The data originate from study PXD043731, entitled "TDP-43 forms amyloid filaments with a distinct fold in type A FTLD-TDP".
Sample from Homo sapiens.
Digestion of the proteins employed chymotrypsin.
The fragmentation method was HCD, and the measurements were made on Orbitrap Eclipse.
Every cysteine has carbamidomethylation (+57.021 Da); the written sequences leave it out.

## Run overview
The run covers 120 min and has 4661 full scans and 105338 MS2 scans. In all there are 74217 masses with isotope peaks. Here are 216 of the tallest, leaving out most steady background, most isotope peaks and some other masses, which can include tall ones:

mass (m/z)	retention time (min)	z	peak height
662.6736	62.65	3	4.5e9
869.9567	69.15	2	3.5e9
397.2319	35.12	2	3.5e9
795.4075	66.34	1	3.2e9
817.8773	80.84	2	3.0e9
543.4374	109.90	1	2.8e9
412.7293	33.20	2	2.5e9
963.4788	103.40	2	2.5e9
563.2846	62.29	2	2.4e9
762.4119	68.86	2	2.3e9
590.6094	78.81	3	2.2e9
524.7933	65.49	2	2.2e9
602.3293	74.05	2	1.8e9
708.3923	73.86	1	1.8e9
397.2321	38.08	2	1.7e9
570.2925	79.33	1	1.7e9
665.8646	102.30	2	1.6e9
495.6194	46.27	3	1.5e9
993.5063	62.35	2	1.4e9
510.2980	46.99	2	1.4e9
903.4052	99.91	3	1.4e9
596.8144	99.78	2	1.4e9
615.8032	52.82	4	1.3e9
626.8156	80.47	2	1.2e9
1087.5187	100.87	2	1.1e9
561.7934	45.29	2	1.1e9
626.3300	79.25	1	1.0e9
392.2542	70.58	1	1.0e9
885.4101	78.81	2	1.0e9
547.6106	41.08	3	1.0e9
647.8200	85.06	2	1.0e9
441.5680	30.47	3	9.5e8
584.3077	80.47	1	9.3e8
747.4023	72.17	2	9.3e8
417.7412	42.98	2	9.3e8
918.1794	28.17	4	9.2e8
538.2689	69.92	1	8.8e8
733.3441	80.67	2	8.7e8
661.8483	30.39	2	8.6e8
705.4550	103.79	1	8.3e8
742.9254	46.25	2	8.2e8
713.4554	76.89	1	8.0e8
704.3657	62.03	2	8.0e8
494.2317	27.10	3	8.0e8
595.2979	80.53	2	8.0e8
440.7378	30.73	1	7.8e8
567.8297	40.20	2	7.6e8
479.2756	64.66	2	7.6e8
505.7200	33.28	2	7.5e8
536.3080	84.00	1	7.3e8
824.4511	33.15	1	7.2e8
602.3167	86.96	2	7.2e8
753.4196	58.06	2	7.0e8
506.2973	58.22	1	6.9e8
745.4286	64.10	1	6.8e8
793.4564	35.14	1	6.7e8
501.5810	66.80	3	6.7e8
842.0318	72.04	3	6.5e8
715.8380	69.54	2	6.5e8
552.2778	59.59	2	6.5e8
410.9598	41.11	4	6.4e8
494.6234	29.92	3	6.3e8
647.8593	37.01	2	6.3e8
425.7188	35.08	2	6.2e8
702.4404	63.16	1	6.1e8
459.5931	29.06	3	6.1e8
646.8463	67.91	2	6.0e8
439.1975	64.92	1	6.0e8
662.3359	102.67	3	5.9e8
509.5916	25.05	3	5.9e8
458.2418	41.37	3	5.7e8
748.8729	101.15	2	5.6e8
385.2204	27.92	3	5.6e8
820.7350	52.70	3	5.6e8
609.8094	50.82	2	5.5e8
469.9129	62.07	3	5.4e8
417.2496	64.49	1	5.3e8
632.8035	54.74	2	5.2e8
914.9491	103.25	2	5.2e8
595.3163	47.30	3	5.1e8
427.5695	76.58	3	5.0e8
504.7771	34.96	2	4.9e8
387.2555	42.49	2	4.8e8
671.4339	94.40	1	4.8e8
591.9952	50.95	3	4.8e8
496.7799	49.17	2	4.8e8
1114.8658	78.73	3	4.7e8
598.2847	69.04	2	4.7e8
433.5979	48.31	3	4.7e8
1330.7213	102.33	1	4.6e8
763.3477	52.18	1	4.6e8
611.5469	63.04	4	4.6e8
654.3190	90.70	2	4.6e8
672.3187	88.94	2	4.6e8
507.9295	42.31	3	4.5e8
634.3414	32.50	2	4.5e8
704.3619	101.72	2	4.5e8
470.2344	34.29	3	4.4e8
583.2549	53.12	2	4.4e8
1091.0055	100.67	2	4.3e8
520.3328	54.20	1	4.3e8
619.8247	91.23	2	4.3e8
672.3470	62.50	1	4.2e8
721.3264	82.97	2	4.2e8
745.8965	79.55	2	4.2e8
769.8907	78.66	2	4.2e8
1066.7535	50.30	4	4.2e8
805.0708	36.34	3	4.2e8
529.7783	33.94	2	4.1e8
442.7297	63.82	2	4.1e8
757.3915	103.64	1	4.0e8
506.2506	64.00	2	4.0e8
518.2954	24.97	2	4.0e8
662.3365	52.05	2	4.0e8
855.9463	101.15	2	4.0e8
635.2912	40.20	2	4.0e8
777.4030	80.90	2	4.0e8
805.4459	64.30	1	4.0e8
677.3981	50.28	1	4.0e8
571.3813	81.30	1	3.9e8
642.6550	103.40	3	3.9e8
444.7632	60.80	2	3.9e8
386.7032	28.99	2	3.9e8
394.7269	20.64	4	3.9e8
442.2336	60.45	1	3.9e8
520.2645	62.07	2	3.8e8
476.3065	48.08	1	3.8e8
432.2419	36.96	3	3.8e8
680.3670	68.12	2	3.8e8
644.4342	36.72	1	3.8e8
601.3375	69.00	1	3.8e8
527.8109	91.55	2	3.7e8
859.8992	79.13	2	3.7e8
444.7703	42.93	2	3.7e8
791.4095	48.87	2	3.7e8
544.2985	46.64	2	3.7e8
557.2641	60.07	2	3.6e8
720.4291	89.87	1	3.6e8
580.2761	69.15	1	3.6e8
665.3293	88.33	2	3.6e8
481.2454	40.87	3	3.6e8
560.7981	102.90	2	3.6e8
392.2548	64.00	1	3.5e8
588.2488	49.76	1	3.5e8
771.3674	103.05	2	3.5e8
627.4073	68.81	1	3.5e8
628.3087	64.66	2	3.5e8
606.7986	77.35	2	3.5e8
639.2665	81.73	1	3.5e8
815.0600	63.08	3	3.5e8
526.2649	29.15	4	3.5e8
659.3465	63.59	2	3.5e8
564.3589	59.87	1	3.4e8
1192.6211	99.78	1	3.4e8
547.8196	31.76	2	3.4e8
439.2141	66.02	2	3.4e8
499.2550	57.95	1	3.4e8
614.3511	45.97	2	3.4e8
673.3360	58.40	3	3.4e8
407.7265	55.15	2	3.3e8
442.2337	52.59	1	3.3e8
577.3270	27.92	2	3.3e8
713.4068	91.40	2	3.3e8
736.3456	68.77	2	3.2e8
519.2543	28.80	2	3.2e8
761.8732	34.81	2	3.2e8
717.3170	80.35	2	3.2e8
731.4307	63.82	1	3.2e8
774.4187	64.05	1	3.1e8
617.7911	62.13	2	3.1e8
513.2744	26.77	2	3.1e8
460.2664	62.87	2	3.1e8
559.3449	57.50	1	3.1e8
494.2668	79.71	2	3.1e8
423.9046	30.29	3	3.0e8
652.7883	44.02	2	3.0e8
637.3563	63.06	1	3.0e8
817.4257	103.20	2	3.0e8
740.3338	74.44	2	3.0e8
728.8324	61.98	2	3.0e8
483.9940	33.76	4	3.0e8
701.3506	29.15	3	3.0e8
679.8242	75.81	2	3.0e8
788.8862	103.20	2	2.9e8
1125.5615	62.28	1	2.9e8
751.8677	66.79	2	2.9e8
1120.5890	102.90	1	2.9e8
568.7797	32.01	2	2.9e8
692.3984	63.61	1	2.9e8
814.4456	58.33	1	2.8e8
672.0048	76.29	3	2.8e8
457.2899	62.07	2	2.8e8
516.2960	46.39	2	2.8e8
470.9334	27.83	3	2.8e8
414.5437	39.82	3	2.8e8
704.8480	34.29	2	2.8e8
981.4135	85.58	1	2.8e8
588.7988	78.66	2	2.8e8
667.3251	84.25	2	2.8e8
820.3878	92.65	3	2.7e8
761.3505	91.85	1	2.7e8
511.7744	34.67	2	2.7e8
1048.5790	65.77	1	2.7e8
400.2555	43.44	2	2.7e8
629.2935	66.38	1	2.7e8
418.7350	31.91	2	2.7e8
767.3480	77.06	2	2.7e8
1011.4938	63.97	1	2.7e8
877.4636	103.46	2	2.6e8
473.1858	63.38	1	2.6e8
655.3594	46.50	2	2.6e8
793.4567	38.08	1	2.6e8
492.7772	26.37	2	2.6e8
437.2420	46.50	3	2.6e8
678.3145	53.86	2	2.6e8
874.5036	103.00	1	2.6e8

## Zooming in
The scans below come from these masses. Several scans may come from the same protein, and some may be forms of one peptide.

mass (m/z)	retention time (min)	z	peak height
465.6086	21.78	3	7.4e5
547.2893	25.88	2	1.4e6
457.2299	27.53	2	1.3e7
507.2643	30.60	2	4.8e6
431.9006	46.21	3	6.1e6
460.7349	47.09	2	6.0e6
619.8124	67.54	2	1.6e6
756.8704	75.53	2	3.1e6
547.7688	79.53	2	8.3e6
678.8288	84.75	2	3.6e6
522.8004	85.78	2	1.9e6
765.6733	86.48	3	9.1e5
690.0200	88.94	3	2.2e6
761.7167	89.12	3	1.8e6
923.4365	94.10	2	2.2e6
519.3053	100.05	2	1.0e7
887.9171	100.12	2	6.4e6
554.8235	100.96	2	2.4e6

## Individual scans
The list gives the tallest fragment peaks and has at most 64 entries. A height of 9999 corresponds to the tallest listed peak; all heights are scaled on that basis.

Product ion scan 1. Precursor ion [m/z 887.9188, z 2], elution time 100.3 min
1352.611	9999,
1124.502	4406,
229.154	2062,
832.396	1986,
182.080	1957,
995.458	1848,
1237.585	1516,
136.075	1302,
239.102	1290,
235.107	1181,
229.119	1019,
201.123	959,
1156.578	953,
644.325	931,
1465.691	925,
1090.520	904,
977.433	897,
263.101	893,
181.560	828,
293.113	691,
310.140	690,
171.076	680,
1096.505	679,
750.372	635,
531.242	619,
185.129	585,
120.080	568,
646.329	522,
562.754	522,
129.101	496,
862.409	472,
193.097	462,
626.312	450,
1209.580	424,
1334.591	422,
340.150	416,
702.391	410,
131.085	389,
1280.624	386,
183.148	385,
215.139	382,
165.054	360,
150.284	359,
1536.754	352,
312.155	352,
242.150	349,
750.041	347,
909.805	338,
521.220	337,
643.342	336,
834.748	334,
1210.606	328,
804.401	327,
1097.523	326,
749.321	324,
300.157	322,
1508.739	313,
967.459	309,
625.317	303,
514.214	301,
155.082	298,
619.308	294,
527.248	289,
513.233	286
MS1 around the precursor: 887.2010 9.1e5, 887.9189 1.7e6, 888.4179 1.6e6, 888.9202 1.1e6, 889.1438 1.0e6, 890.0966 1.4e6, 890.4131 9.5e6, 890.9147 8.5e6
Assignment: DFINRGEYEIDIAGY, 0.99
Peak identities: 182.080 [y1], 239.102 [y2], 310.140 [y3], 263.101 [b2], 646.329 [b5], 832.396 [b7], 995.458 [b8], 1124.502 [b9], 562.754 [b9²⁺], 1237.585 [b10], 1352.611 [b11], 1465.691 [b12], 1536.754 [b13], 1334.591 [b11-H2O], 235.107 [a2], 804.401 [a7], 967.459 [a8], 1096.505 [a9], 1508.739 [a13], 185.129 [internal IA], 201.123 [internal ID-CO], 229.119 [internal ID], 242.150 [internal IAG], 293.113 [internal EY], 300.157 [internal DIA], 521.220 [internal YEID], 120.080 [imm(F)], 136.075 [imm(Y)]

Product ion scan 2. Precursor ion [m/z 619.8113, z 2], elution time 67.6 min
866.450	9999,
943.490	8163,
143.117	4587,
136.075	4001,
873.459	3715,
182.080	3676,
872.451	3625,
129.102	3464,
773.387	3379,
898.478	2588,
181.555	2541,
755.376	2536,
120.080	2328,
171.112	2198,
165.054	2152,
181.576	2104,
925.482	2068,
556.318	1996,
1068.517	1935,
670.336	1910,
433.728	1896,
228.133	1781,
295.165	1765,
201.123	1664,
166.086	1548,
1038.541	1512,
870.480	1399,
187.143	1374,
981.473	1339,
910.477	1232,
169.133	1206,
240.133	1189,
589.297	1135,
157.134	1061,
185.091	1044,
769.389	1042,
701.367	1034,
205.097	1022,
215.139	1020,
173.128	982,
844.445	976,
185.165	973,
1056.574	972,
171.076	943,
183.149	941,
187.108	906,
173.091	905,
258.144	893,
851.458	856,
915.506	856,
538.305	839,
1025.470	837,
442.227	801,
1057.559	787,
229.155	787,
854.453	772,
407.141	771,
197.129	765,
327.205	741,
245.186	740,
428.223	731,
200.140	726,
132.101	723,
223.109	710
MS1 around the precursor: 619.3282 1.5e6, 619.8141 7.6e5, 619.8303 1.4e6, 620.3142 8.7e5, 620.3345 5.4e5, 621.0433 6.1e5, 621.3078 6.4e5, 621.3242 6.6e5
Assignment: GLSDPVNRAYF, 0.98
Peak identities: 166.086 [y1], 670.336 [y5], 769.389 [y6], 866.450 [y7], 433.728 [y7²⁺], 981.473 [y8], 1068.517 [y9], 171.112 [b2], 258.144 [b3], 910.477 [b9], 240.133 [b3-H2O], 143.117 [a2], 538.305 [internal PVNRA], 701.367 [internal PVNRAY], 120.080 [imm(F)], 136.075 [imm(Y)]

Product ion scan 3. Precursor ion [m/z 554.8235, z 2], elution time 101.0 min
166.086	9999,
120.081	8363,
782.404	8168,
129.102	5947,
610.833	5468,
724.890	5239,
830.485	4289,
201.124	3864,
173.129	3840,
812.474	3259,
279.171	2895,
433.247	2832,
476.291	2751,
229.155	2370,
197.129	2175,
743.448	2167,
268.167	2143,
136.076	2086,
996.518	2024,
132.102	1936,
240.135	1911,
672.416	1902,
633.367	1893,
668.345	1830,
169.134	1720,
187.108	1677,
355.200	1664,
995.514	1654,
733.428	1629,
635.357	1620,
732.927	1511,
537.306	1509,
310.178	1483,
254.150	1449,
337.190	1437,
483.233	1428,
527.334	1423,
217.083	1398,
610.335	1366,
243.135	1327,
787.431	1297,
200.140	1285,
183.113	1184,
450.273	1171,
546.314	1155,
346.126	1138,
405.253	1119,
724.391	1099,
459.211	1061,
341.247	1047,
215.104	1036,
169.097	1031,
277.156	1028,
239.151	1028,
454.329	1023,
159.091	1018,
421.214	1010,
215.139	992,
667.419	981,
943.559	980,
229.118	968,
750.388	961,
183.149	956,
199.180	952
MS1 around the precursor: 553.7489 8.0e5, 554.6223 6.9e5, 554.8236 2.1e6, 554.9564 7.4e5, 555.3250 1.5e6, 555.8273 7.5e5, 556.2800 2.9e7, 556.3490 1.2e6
Assignment: AKLYPVASLF, 0.99
Peak identities: 166.086 [y1], 279.171 [y2], 633.367 [y6], 200.140 [b2], 476.291 [b4], 672.416 [b6], 743.448 [b7], 830.485 [b8], 943.559 [b9], 183.113 [b2-NH3], 812.474 [b8-H2O], 546.314 [parent-NH3²⁺], 268.167 [internal PVA], 355.200 [internal PVAS], 405.253 [internal KLY], 120.081 [imm(F)], 136.076 [imm(Y)]

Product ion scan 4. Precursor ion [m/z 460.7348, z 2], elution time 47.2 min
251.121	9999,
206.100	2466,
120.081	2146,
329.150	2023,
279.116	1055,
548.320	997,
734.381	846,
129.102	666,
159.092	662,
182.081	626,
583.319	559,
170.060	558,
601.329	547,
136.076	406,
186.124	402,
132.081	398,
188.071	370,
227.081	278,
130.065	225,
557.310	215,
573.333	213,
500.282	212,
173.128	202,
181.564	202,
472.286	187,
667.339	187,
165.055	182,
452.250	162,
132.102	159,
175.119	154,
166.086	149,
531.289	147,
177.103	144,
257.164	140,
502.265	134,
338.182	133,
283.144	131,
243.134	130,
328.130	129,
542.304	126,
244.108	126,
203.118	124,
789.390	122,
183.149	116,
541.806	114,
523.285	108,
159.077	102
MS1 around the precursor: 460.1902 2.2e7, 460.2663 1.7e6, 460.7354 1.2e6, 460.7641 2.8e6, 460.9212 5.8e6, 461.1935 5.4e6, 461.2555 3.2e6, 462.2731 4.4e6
Assignment: WGEPIYR, 0.90
Peak identities: 175.119 [y1], 338.182 [y2], 548.320 [y4], 734.381 [y6], 244.108 [b2], 531.289 [y4-NH3], 136.076 [imm(Y)], 159.092 [imm(W)]

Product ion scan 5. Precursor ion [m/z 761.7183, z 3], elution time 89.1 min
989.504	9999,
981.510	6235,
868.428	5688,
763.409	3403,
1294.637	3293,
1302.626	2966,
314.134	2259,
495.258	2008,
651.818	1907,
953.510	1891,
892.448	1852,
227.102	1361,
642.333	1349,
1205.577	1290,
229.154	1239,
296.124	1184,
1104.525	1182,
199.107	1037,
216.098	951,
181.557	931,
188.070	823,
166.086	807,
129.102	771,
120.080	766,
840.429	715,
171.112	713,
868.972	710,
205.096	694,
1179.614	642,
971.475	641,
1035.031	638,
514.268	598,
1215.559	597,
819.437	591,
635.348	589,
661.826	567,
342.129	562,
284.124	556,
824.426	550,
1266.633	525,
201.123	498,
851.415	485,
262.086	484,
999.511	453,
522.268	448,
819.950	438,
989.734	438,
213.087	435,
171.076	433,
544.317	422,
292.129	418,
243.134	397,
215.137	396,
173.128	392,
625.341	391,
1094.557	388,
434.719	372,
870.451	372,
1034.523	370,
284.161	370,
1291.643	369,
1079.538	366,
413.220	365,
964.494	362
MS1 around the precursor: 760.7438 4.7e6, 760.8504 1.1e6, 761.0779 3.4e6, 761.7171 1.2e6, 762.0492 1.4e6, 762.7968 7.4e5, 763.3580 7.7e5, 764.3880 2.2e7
Assignment: TNAARQPELPTDPEGALREAF, 0.99
Peak identities: 166.086 [y1], 522.268 [y4], 635.348 [y5], 763.409 [y7], 892.448 [y8], 989.504 [y9], 495.258 [y9²⁺], 1104.525 [y10], 1205.577 [y11], 1302.626 [y12], 651.818 [y12²⁺], 1034.523 [y19²⁺], 216.098 [b2], 514.268 [b5], 642.333 [b6], 868.428 [b8], 434.719 [b8²⁺], 981.510 [b9], 1179.614 [b11], 1294.637 [b12], 964.494 [b9-NH3], 840.429 [a8], 953.510 [a9], 171.112 [internal PT-CO], 199.107 [internal PT], 213.087 [internal DP], 215.137 [internal EL-CO], 227.102 [internal PE], 243.134 [internal EL], 284.124 [internal PEG], 296.124 [internal PTD-H2O], 314.134 [internal PTD], 342.129 [internal DPE], 120.080 [imm(F)], 1035.031 [y19²⁺ 13C]

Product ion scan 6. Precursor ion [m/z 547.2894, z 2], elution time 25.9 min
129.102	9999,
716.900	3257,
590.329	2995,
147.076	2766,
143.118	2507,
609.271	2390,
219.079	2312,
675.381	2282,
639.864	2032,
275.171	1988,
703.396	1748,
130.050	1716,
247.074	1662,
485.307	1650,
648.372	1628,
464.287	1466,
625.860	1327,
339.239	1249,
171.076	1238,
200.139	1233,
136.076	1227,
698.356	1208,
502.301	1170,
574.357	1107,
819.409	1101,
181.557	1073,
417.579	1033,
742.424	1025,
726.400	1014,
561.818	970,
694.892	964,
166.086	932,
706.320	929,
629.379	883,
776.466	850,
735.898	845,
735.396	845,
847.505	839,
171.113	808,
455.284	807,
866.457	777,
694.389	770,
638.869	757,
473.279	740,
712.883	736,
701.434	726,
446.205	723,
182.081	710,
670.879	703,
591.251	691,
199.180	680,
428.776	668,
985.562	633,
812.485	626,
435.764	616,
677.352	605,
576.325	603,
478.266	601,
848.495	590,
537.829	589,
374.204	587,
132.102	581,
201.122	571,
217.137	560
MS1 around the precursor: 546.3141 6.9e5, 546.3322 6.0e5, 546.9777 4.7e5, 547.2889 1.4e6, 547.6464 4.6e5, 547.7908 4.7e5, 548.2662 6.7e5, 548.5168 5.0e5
Assignment: DMAKYPIKQ, 0.99
Peak identities: 147.076 [y1], 275.171 [y2], 485.307 [y4], 648.372 [y5], 776.466 [y6], 847.505 [y7], 247.074 [b2], 446.205 [b4], 609.271 [b5], 706.320 [b6], 819.409 [b7], 130.050 [y1-NH3], 591.251 [b5-H2O], 219.079 [a2], 339.239 [internal PIK], 374.204 [internal YPI], 502.301 [internal KYPI], 136.076 [imm(Y)]

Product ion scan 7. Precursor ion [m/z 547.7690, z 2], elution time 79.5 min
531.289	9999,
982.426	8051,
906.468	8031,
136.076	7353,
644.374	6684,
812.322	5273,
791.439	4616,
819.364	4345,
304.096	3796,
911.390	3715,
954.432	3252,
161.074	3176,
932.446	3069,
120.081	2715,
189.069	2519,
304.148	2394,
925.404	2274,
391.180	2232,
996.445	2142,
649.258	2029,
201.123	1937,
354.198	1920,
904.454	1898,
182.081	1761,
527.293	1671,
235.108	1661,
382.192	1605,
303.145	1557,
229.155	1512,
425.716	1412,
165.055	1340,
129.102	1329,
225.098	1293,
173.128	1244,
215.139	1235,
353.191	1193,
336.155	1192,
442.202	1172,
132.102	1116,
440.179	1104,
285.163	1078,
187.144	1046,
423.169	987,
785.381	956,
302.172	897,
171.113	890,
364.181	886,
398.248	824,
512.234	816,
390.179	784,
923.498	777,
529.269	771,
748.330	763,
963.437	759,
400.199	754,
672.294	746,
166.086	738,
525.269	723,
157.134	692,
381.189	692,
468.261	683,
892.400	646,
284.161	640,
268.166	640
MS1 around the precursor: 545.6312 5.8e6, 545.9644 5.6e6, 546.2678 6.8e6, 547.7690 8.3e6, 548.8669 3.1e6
Assignment: GMDFIGRDAL, 0.99
Peak identities: 132.102 [y1], 531.289 [y5], 644.374 [y6], 791.439 [y7], 906.468 [y8], 189.069 [b2], 304.096 [b3], 892.400 [b8], 963.437 [b9], 161.074 [a2], 120.081 [imm(F)]

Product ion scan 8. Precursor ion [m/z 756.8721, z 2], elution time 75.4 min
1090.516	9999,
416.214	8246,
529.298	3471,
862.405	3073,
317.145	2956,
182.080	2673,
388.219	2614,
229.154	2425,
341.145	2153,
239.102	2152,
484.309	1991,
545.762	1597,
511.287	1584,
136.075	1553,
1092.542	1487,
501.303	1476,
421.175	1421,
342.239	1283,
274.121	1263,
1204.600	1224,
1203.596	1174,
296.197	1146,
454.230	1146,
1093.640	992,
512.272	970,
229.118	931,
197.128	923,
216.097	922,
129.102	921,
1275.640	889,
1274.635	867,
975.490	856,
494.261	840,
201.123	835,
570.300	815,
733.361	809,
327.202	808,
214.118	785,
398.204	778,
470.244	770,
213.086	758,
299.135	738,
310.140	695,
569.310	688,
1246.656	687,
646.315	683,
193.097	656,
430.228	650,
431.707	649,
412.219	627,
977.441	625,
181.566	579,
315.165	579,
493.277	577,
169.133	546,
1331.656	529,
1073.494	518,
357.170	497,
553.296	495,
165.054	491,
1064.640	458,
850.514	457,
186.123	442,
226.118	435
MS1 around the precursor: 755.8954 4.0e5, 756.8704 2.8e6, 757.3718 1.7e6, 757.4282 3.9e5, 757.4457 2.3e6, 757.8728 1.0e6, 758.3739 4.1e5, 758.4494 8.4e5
Compared with scan 1, the neutral mass is about 262.09 Da lighter. Shared peaks include that scan's y1, y2 and y3. Moved by the same mass, divided by the ion's charge: scan 1's b7 to 570.300 (b5 here), b8 to 733.361 (b6 here), b9 to 862.405 (b7 here), b9²⁺ to 431.707 (b7²⁺ here), b10 to 975.490 (b8 here).
Assignment: INRGEYEIDIAGY, 0.99
Peak identities: 182.080 [y1], 239.102 [y2], 310.140 [y3], 570.300 [b5], 733.361 [b6], 862.405 [b7], 431.707 [b7²⁺], 975.490 [b8], 1090.516 [b9], 545.762 [b9²⁺], 1203.596 [b10], 1274.635 [b11], 1331.656 [b12], 1073.494 [b9-NH3], 136.075 [imm(Y)], 1204.600 [b10 13C], 1275.640 [b11 13C]

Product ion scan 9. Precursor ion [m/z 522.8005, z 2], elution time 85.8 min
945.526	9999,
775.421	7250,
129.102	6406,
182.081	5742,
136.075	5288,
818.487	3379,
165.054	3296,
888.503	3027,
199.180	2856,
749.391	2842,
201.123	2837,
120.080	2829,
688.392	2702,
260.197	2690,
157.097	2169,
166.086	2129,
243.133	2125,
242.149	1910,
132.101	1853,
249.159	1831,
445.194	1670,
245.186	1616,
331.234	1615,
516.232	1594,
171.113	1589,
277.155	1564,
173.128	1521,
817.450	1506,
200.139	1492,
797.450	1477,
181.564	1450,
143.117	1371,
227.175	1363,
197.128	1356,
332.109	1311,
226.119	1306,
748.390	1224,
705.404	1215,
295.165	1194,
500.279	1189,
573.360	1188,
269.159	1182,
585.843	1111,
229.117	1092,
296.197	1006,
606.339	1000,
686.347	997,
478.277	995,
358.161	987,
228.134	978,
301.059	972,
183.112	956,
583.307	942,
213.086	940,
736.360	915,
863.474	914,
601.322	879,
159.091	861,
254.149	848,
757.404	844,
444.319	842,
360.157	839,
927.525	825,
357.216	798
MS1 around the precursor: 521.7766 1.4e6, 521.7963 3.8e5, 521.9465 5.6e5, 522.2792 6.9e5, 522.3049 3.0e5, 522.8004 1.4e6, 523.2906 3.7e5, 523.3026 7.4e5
Assignment: VGLSDELAKL, 0.99
Peak identities: 132.101 [y1], 260.197 [y2], 331.234 [y3], 444.319 [y4], 573.360 [y5], 688.392 [y6], 775.421 [y7], 888.503 [y8], 945.526 [y9], 157.097 [b2], 357.216 [b4], 757.404 [y7-H2O], 927.525 [y9-H2O], 129.102 [a2], 332.109 [internal SDE], 358.161 [internal DEL], 445.194 [internal LSDE]

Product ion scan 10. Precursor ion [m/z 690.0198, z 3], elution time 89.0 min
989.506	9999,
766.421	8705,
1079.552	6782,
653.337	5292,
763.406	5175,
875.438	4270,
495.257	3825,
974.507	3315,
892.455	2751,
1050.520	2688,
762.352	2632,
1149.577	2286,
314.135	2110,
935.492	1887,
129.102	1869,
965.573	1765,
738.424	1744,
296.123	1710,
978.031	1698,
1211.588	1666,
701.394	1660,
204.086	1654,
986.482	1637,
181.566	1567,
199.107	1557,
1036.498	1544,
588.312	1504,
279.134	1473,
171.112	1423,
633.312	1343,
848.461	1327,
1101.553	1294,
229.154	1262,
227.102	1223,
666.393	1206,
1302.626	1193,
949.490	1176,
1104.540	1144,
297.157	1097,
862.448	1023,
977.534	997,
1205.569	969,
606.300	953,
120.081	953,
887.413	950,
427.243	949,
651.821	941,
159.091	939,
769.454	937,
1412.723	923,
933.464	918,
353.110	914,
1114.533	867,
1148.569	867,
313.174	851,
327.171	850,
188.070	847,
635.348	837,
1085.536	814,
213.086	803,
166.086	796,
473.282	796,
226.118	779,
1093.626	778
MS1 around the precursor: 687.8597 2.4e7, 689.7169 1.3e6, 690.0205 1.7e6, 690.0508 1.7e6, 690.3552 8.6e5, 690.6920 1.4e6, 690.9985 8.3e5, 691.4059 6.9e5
Against scan 5, this peptide measures about 215.10 Da lighter. Recurring here: scan 5's y7, y8, y9, y9²⁺, y10, y11, y12 and y12²⁺. Shifted by that mass, divided by the ion's charge: that scan's b6 to 427.243 (b4 here), b8 to 653.337 (b6 here), b8²⁺ to 327.171 (b6²⁺ here), b9 to 766.421 (b7 here), b12 to 1079.552 (b10 here).
Assignment: AARQPELPTDPEGALREAF, 0.99
Peak identities: 166.086 [y1], 635.348 [y5], 763.406 [y7], 892.455 [y8], 989.506 [y9], 495.257 [y9²⁺], 1104.540 [y10], 1205.569 [y11], 1302.626 [y12], 651.821 [y12²⁺], 427.243 [b4], 653.337 [b6], 327.171 [b6²⁺], 766.421 [b7], 1079.552 [b10], 875.438 [y8-NH3], 738.424 [a7], 171.112 [internal PT-CO], 199.107 [internal PT], 213.086 [internal DP], 226.118 [internal QP], 227.102 [internal PE], 296.123 [internal PTD-H2O], 314.135 [internal PTD], 120.081 [imm(F)]

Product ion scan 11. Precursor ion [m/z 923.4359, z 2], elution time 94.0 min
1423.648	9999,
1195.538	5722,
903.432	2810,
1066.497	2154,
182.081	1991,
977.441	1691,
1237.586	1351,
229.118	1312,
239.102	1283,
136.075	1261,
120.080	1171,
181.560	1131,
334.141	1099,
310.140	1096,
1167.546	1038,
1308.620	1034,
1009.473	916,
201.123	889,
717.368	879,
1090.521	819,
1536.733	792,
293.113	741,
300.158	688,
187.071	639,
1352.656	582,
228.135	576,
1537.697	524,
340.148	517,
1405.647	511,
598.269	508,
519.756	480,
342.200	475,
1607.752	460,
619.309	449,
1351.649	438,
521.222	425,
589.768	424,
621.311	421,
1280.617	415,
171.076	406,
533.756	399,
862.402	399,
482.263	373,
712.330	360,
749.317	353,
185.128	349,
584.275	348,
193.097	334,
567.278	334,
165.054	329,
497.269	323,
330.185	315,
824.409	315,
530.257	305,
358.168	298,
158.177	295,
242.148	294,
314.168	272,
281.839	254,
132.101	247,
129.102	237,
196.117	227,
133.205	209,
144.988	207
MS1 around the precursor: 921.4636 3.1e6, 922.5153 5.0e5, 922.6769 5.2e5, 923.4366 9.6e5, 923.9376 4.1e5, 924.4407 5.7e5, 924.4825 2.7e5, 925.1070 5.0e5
Compared with scan 1, the neutral mass is about 71.03 Da heavier. The peaks in common include scan 1's y1, y2 and y3. Moved by the same mass: scan 1's b2 to 334.141 (b3 here), b5 to 717.368 (b6 here), b7 to 903.432 (b8 here), b8 to 1066.497 (b9 here), b9 to 1195.538 (b10 here).
Assignment: ADFINRGEYEIDIAGY, 0.99
Peak identities: 182.081 [y1], 239.102 [y2], 310.140 [y3], 187.071 [b2], 334.141 [b3], 717.368 [b6], 903.432 [b8], 1066.497 [b9], 533.756 [b9²⁺], 1195.538 [b10], 598.269 [b10²⁺], 1308.620 [b11], 1423.648 [b12], 712.330 [b12²⁺], 1536.733 [b13], 1405.647 [b12-H2O], 1167.546 [a10], 185.128 [internal IA], 201.123 [internal ID-CO], 228.135 [internal IN], 229.118 [internal ID], 242.148 [internal IAG], 293.113 [internal EY], 300.158 [internal DIA], 342.200 [internal IDI], 521.222 [internal YEID], 120.080 [imm(F)], 136.075 [imm(Y)]

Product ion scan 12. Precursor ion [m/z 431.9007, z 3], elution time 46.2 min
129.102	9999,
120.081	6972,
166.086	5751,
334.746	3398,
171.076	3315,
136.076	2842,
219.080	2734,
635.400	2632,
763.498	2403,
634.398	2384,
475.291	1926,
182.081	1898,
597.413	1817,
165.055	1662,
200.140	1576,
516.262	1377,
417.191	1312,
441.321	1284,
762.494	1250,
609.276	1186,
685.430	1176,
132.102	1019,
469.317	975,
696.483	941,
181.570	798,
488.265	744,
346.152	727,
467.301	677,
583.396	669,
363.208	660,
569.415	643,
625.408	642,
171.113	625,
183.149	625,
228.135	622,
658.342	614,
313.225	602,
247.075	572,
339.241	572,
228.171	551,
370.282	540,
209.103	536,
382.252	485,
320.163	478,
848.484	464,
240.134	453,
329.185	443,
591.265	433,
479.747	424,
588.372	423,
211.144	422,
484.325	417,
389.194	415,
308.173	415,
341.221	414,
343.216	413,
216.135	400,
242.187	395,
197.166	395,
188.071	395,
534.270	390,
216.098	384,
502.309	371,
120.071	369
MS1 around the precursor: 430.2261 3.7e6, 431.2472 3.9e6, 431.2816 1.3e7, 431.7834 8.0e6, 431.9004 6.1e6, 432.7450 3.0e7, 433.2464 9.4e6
Against scan 6, the neutral mass is about 200.12 Da heavier. Shared peaks include scan 6's b2 and b5. Moved by the same mass: that scan's y2 to 475.291 (y4 here), y4 to 685.430 (y6 here), y5 to 848.484 (y7 here).
Assignment: DMAKYPIKQSL, 0.99
Peak identities: 132.102 [y1], 475.291 [y4], 588.372 [y5], 685.430 [y6], 343.216 [y6²⁺], 848.484 [y7], 247.075 [b2], 609.276 [b5], 329.185 [y3-H2O], 591.265 [b5-H2O], 219.080 [a2], 136.076 [imm(Y)]

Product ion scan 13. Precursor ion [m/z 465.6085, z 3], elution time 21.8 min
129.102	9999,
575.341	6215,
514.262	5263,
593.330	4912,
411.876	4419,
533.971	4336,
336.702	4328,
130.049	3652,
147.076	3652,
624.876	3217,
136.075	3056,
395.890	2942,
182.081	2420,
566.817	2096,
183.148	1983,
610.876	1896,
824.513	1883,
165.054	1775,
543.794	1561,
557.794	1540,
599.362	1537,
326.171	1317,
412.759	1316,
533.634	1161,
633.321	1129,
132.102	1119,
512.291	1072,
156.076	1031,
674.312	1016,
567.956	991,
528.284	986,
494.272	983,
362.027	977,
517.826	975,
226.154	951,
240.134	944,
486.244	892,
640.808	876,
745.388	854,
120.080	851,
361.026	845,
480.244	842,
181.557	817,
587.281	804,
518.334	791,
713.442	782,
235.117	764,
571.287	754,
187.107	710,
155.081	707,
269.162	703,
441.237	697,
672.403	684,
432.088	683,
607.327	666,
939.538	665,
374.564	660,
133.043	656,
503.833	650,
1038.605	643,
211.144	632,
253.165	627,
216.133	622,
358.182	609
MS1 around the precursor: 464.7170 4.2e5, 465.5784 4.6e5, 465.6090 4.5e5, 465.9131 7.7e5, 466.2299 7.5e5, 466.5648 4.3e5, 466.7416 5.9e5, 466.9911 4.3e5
Assignment: SGGRLKPKPIDVQ, 0.99
Peak identities: 147.076 [y1], 358.182 [b4], 599.362 [b6], 824.513 [b8], 412.759 [b8²⁺], 517.826 [b10²⁺], 575.341 [b11²⁺], 624.876 [b12²⁺], 130.049 [y1-NH3], 326.171 [internal PID]

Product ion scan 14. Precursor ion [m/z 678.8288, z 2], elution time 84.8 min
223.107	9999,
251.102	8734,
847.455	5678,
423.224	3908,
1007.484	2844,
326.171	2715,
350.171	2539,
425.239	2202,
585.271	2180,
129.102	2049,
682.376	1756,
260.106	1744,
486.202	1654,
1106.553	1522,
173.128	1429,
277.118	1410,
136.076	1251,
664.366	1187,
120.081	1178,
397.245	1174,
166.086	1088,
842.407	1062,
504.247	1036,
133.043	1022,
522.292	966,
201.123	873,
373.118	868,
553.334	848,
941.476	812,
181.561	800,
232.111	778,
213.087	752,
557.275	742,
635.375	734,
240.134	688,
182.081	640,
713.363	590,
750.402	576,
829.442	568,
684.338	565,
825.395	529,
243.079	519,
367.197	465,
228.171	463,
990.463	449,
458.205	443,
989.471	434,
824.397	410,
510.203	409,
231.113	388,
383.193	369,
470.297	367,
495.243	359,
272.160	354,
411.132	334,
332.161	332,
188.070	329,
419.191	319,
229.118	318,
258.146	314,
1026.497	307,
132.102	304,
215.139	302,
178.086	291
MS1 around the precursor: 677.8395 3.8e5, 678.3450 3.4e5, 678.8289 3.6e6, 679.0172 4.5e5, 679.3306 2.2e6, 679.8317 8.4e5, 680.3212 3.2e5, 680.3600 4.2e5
Assignment: SYVCPDLVKEF, 0.99
Peak identities: 166.086 [y1], 423.224 [y3], 522.292 [y4], 635.375 [y5], 750.402 [y6], 847.455 [y7], 1007.484 [y8], 504.247 [y8²⁺], 1106.553 [y9], 251.102 [b2], 350.171 [b3], 510.203 [b4], 277.118 [y2-H2O], 829.442 [y7-H2O], 989.471 [y8-H2O], 990.463 [y8-NH3], 495.243 [y8-H2O²⁺], 332.161 [b3-H2O], 223.107 [a2], 201.123 [internal DL-CO], 213.087 [internal PD], 228.171 [internal VK], 229.118 [internal DL], 232.111 [internal VC-CO], 240.134 [internal KE-H2O], 258.146 [internal KE], 260.106 [internal VC], 326.171 [internal PDL], 373.118 [internal CPD], 425.239 [internal PDLV], 470.297 [internal LVKE], 486.202 [internal CPDL], 553.334 [internal PDLVK], 682.376 [internal PDLVKE], 120.081 [imm(F)], 133.043 [imm(C(cam))], 136.076 [imm(Y)]

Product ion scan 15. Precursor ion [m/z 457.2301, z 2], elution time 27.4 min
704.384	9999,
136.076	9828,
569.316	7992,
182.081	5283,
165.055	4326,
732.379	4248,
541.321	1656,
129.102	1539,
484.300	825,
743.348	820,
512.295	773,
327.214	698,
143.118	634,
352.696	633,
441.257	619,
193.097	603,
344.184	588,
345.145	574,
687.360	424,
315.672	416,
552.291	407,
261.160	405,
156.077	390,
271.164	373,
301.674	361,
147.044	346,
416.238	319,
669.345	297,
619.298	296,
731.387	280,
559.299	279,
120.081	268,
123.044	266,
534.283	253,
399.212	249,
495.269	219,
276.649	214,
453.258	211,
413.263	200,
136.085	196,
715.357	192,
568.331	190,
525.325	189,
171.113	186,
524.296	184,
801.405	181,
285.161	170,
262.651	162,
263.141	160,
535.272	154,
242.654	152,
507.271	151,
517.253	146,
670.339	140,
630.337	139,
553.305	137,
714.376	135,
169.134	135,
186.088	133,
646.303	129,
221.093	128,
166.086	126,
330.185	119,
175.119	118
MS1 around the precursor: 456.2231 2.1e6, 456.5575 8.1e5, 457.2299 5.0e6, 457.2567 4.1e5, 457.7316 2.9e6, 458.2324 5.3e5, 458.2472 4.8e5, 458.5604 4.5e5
Assignment: GIRNAGYY, 0.99
Peak identities: 182.081 [y1], 345.145 [y2], 743.348 [y6], 171.113 [b2], 327.214 [b3], 441.257 [b4], 512.295 [b5], 569.316 [b6], 285.161 [b6²⁺], 732.379 [b7], 495.269 [b5-NH3], 552.291 [b6-NH3], 276.649 [b6-NH3²⁺], 715.357 [b7-NH3], 143.118 [a2], 413.263 [a4], 484.300 [a5], 541.321 [a6], 704.384 [a7], 186.088 [internal NA], 193.097 [internal GY-CO], 221.093 [internal GY], 399.212 [internal RNAG], 136.076 [imm(Y)]

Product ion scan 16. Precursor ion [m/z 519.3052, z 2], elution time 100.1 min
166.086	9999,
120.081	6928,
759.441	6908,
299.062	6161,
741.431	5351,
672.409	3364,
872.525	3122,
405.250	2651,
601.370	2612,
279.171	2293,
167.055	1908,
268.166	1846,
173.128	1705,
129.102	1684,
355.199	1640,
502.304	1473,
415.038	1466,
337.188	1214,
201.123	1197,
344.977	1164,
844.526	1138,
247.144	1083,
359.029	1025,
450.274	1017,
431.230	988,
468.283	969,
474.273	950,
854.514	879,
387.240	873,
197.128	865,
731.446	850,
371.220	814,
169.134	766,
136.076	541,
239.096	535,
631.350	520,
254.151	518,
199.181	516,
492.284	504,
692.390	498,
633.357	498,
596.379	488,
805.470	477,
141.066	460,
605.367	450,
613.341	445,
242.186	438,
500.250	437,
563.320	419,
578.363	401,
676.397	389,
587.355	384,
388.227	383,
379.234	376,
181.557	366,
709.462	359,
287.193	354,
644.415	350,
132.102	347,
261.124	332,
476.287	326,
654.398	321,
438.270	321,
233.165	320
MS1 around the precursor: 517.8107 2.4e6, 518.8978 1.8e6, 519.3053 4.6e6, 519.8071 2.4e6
Relative to scan 3, this peptide measures about 71.04 Da lighter. Recurring here: scan 3's y1, y2 and y6. Shifted by that mass: that scan's b4 to 405.250 (b3 here), b6 to 601.370 (b5 here), b7 to 672.409 (b6 here), b8 to 759.441 (b7 here), b9 to 872.525 (b8 here).
Assignment: KLYPVASLF, 0.99
Peak identities: 166.086 [y1], 279.171 [y2], 633.357 [y6], 242.186 [b2], 405.250 [b3], 502.304 [b4], 601.370 [b5], 672.409 [b6], 759.441 [b7], 872.525 [b8], 387.240 [b3-H2O], 388.227 [b3-NH3], 654.398 [b6-H2O], 741.431 [b7-H2O], 371.220 [b7-H2O²⁺], 854.514 [b8-H2O], 644.415 [a6], 731.446 [a7], 844.526 [a8], 169.134 [internal PV-CO], 173.128 [internal SL-CO], 197.128 [internal PV], 201.123 [internal SL], 261.124 [internal YP], 268.166 [internal PVA], 355.199 [internal PVAS], 431.230 [internal YPVA], 468.283 [internal PVASL], 120.081 [imm(F)], 136.076 [imm(Y)]

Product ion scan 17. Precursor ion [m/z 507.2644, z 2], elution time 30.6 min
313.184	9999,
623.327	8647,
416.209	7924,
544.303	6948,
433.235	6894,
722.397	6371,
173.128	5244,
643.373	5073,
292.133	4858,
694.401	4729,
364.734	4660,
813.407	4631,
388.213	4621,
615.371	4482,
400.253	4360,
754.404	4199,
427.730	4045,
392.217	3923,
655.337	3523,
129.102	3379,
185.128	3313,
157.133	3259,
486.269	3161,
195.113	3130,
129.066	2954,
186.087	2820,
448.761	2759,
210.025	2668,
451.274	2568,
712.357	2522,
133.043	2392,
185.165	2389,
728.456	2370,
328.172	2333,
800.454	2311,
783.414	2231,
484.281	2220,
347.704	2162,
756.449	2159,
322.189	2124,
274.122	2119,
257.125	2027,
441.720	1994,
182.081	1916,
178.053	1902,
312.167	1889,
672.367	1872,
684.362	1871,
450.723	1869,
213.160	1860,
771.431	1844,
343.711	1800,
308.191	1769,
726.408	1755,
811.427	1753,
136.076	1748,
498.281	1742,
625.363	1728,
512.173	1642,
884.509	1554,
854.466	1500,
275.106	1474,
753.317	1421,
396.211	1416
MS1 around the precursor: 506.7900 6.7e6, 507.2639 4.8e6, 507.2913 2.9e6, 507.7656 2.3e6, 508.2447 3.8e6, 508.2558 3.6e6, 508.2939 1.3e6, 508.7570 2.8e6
Assignment: SLERHVCL, 0.99
Peak identities: 292.133 [y2], 684.362 [y5], 813.407 [y6], 486.269 [b4], 623.327 [b5], 312.167 [b5²⁺], 722.397 [b6], 441.720 [b7²⁺], 274.122 [y2-H2O], 173.128 [a2], 694.401 [a6], 133.043 [imm(C(cam))]

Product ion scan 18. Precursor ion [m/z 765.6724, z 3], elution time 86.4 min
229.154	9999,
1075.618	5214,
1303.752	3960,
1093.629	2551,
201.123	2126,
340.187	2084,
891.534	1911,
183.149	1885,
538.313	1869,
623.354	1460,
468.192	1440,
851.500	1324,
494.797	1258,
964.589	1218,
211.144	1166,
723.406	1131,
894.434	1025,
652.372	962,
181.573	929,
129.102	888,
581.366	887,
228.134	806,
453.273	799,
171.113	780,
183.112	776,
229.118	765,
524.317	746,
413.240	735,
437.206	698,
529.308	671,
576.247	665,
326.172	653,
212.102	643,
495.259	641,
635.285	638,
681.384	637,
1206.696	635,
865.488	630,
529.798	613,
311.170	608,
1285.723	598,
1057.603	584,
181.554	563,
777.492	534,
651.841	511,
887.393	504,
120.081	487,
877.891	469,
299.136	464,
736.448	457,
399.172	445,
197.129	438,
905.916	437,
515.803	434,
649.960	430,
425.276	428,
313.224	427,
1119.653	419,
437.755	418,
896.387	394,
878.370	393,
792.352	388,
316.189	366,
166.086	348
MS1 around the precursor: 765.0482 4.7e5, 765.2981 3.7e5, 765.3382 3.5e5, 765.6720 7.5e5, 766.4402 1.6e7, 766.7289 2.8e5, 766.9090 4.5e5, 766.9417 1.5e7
Assignment: no confident match

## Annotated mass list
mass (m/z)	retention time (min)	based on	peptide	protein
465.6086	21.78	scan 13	SGGRLKPKPIDVQ	ACTR3
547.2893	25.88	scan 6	DMAKYPIKQ	ATP6V1C1
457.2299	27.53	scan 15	GIRNAGYY	PDPR
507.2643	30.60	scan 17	SLERHVCL	PDPR
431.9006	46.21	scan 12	DMAKYPIKQSL	ATP6V1C1
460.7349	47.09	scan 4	WGEPIYR	PDPR
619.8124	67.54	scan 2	GLSDPVNRAYF	PPM1F
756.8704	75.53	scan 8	INRGEYEIDIAGY	PDPR
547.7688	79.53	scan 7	GMDFIGRDAL	PDPR
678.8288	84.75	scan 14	SYVCPDLVKEF	ACTR3
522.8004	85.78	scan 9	VGLSDELAKL	ATP6V1C1
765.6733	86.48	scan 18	unassigned	-
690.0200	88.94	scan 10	AARQPELPTDPEGALREAF	PPM1F
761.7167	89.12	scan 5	TNAARQPELPTDPEGALREAF	PPM1F
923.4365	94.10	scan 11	ADFINRGEYEIDIAGY	PDPR
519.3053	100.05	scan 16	KLYPVASLF	PDPR
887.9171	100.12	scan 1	DFINRGEYEIDIAGY	PDPR
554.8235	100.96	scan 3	AKLYPVASLF	PDPR

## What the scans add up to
- Scans 1, 3, 4, 7, 8, 11, 15, 16 and 17: 9 peptides of Pyruvate dehydrogenase phosphatase regulatory subunit, mitochondrial (PDPR, Q8NCN5). These scans cover residues 701-708, 746-755, 785-791, 807-814, 832-847 and 853-862 of its 879 residues.
- Scans 2, 5 and 10: 3 peptides of Protein phosphatase 1F (PPM1F, P49593). These scans cover residues 184-194 and 215-235 of its 454 residues.
- Scans 6, 9 and 12: 3 peptides of V-type proton ATPase subunit C 1 (ATP6V1C1, P21283). These scans cover residues 52-61 and 108-118 of its 382 residues.
- Scans 13 and 14: 2 peptides of Actin-related protein 3 (ACTR3, P61158). These scans cover residues 232-242 and 354-366 of its 418 residues.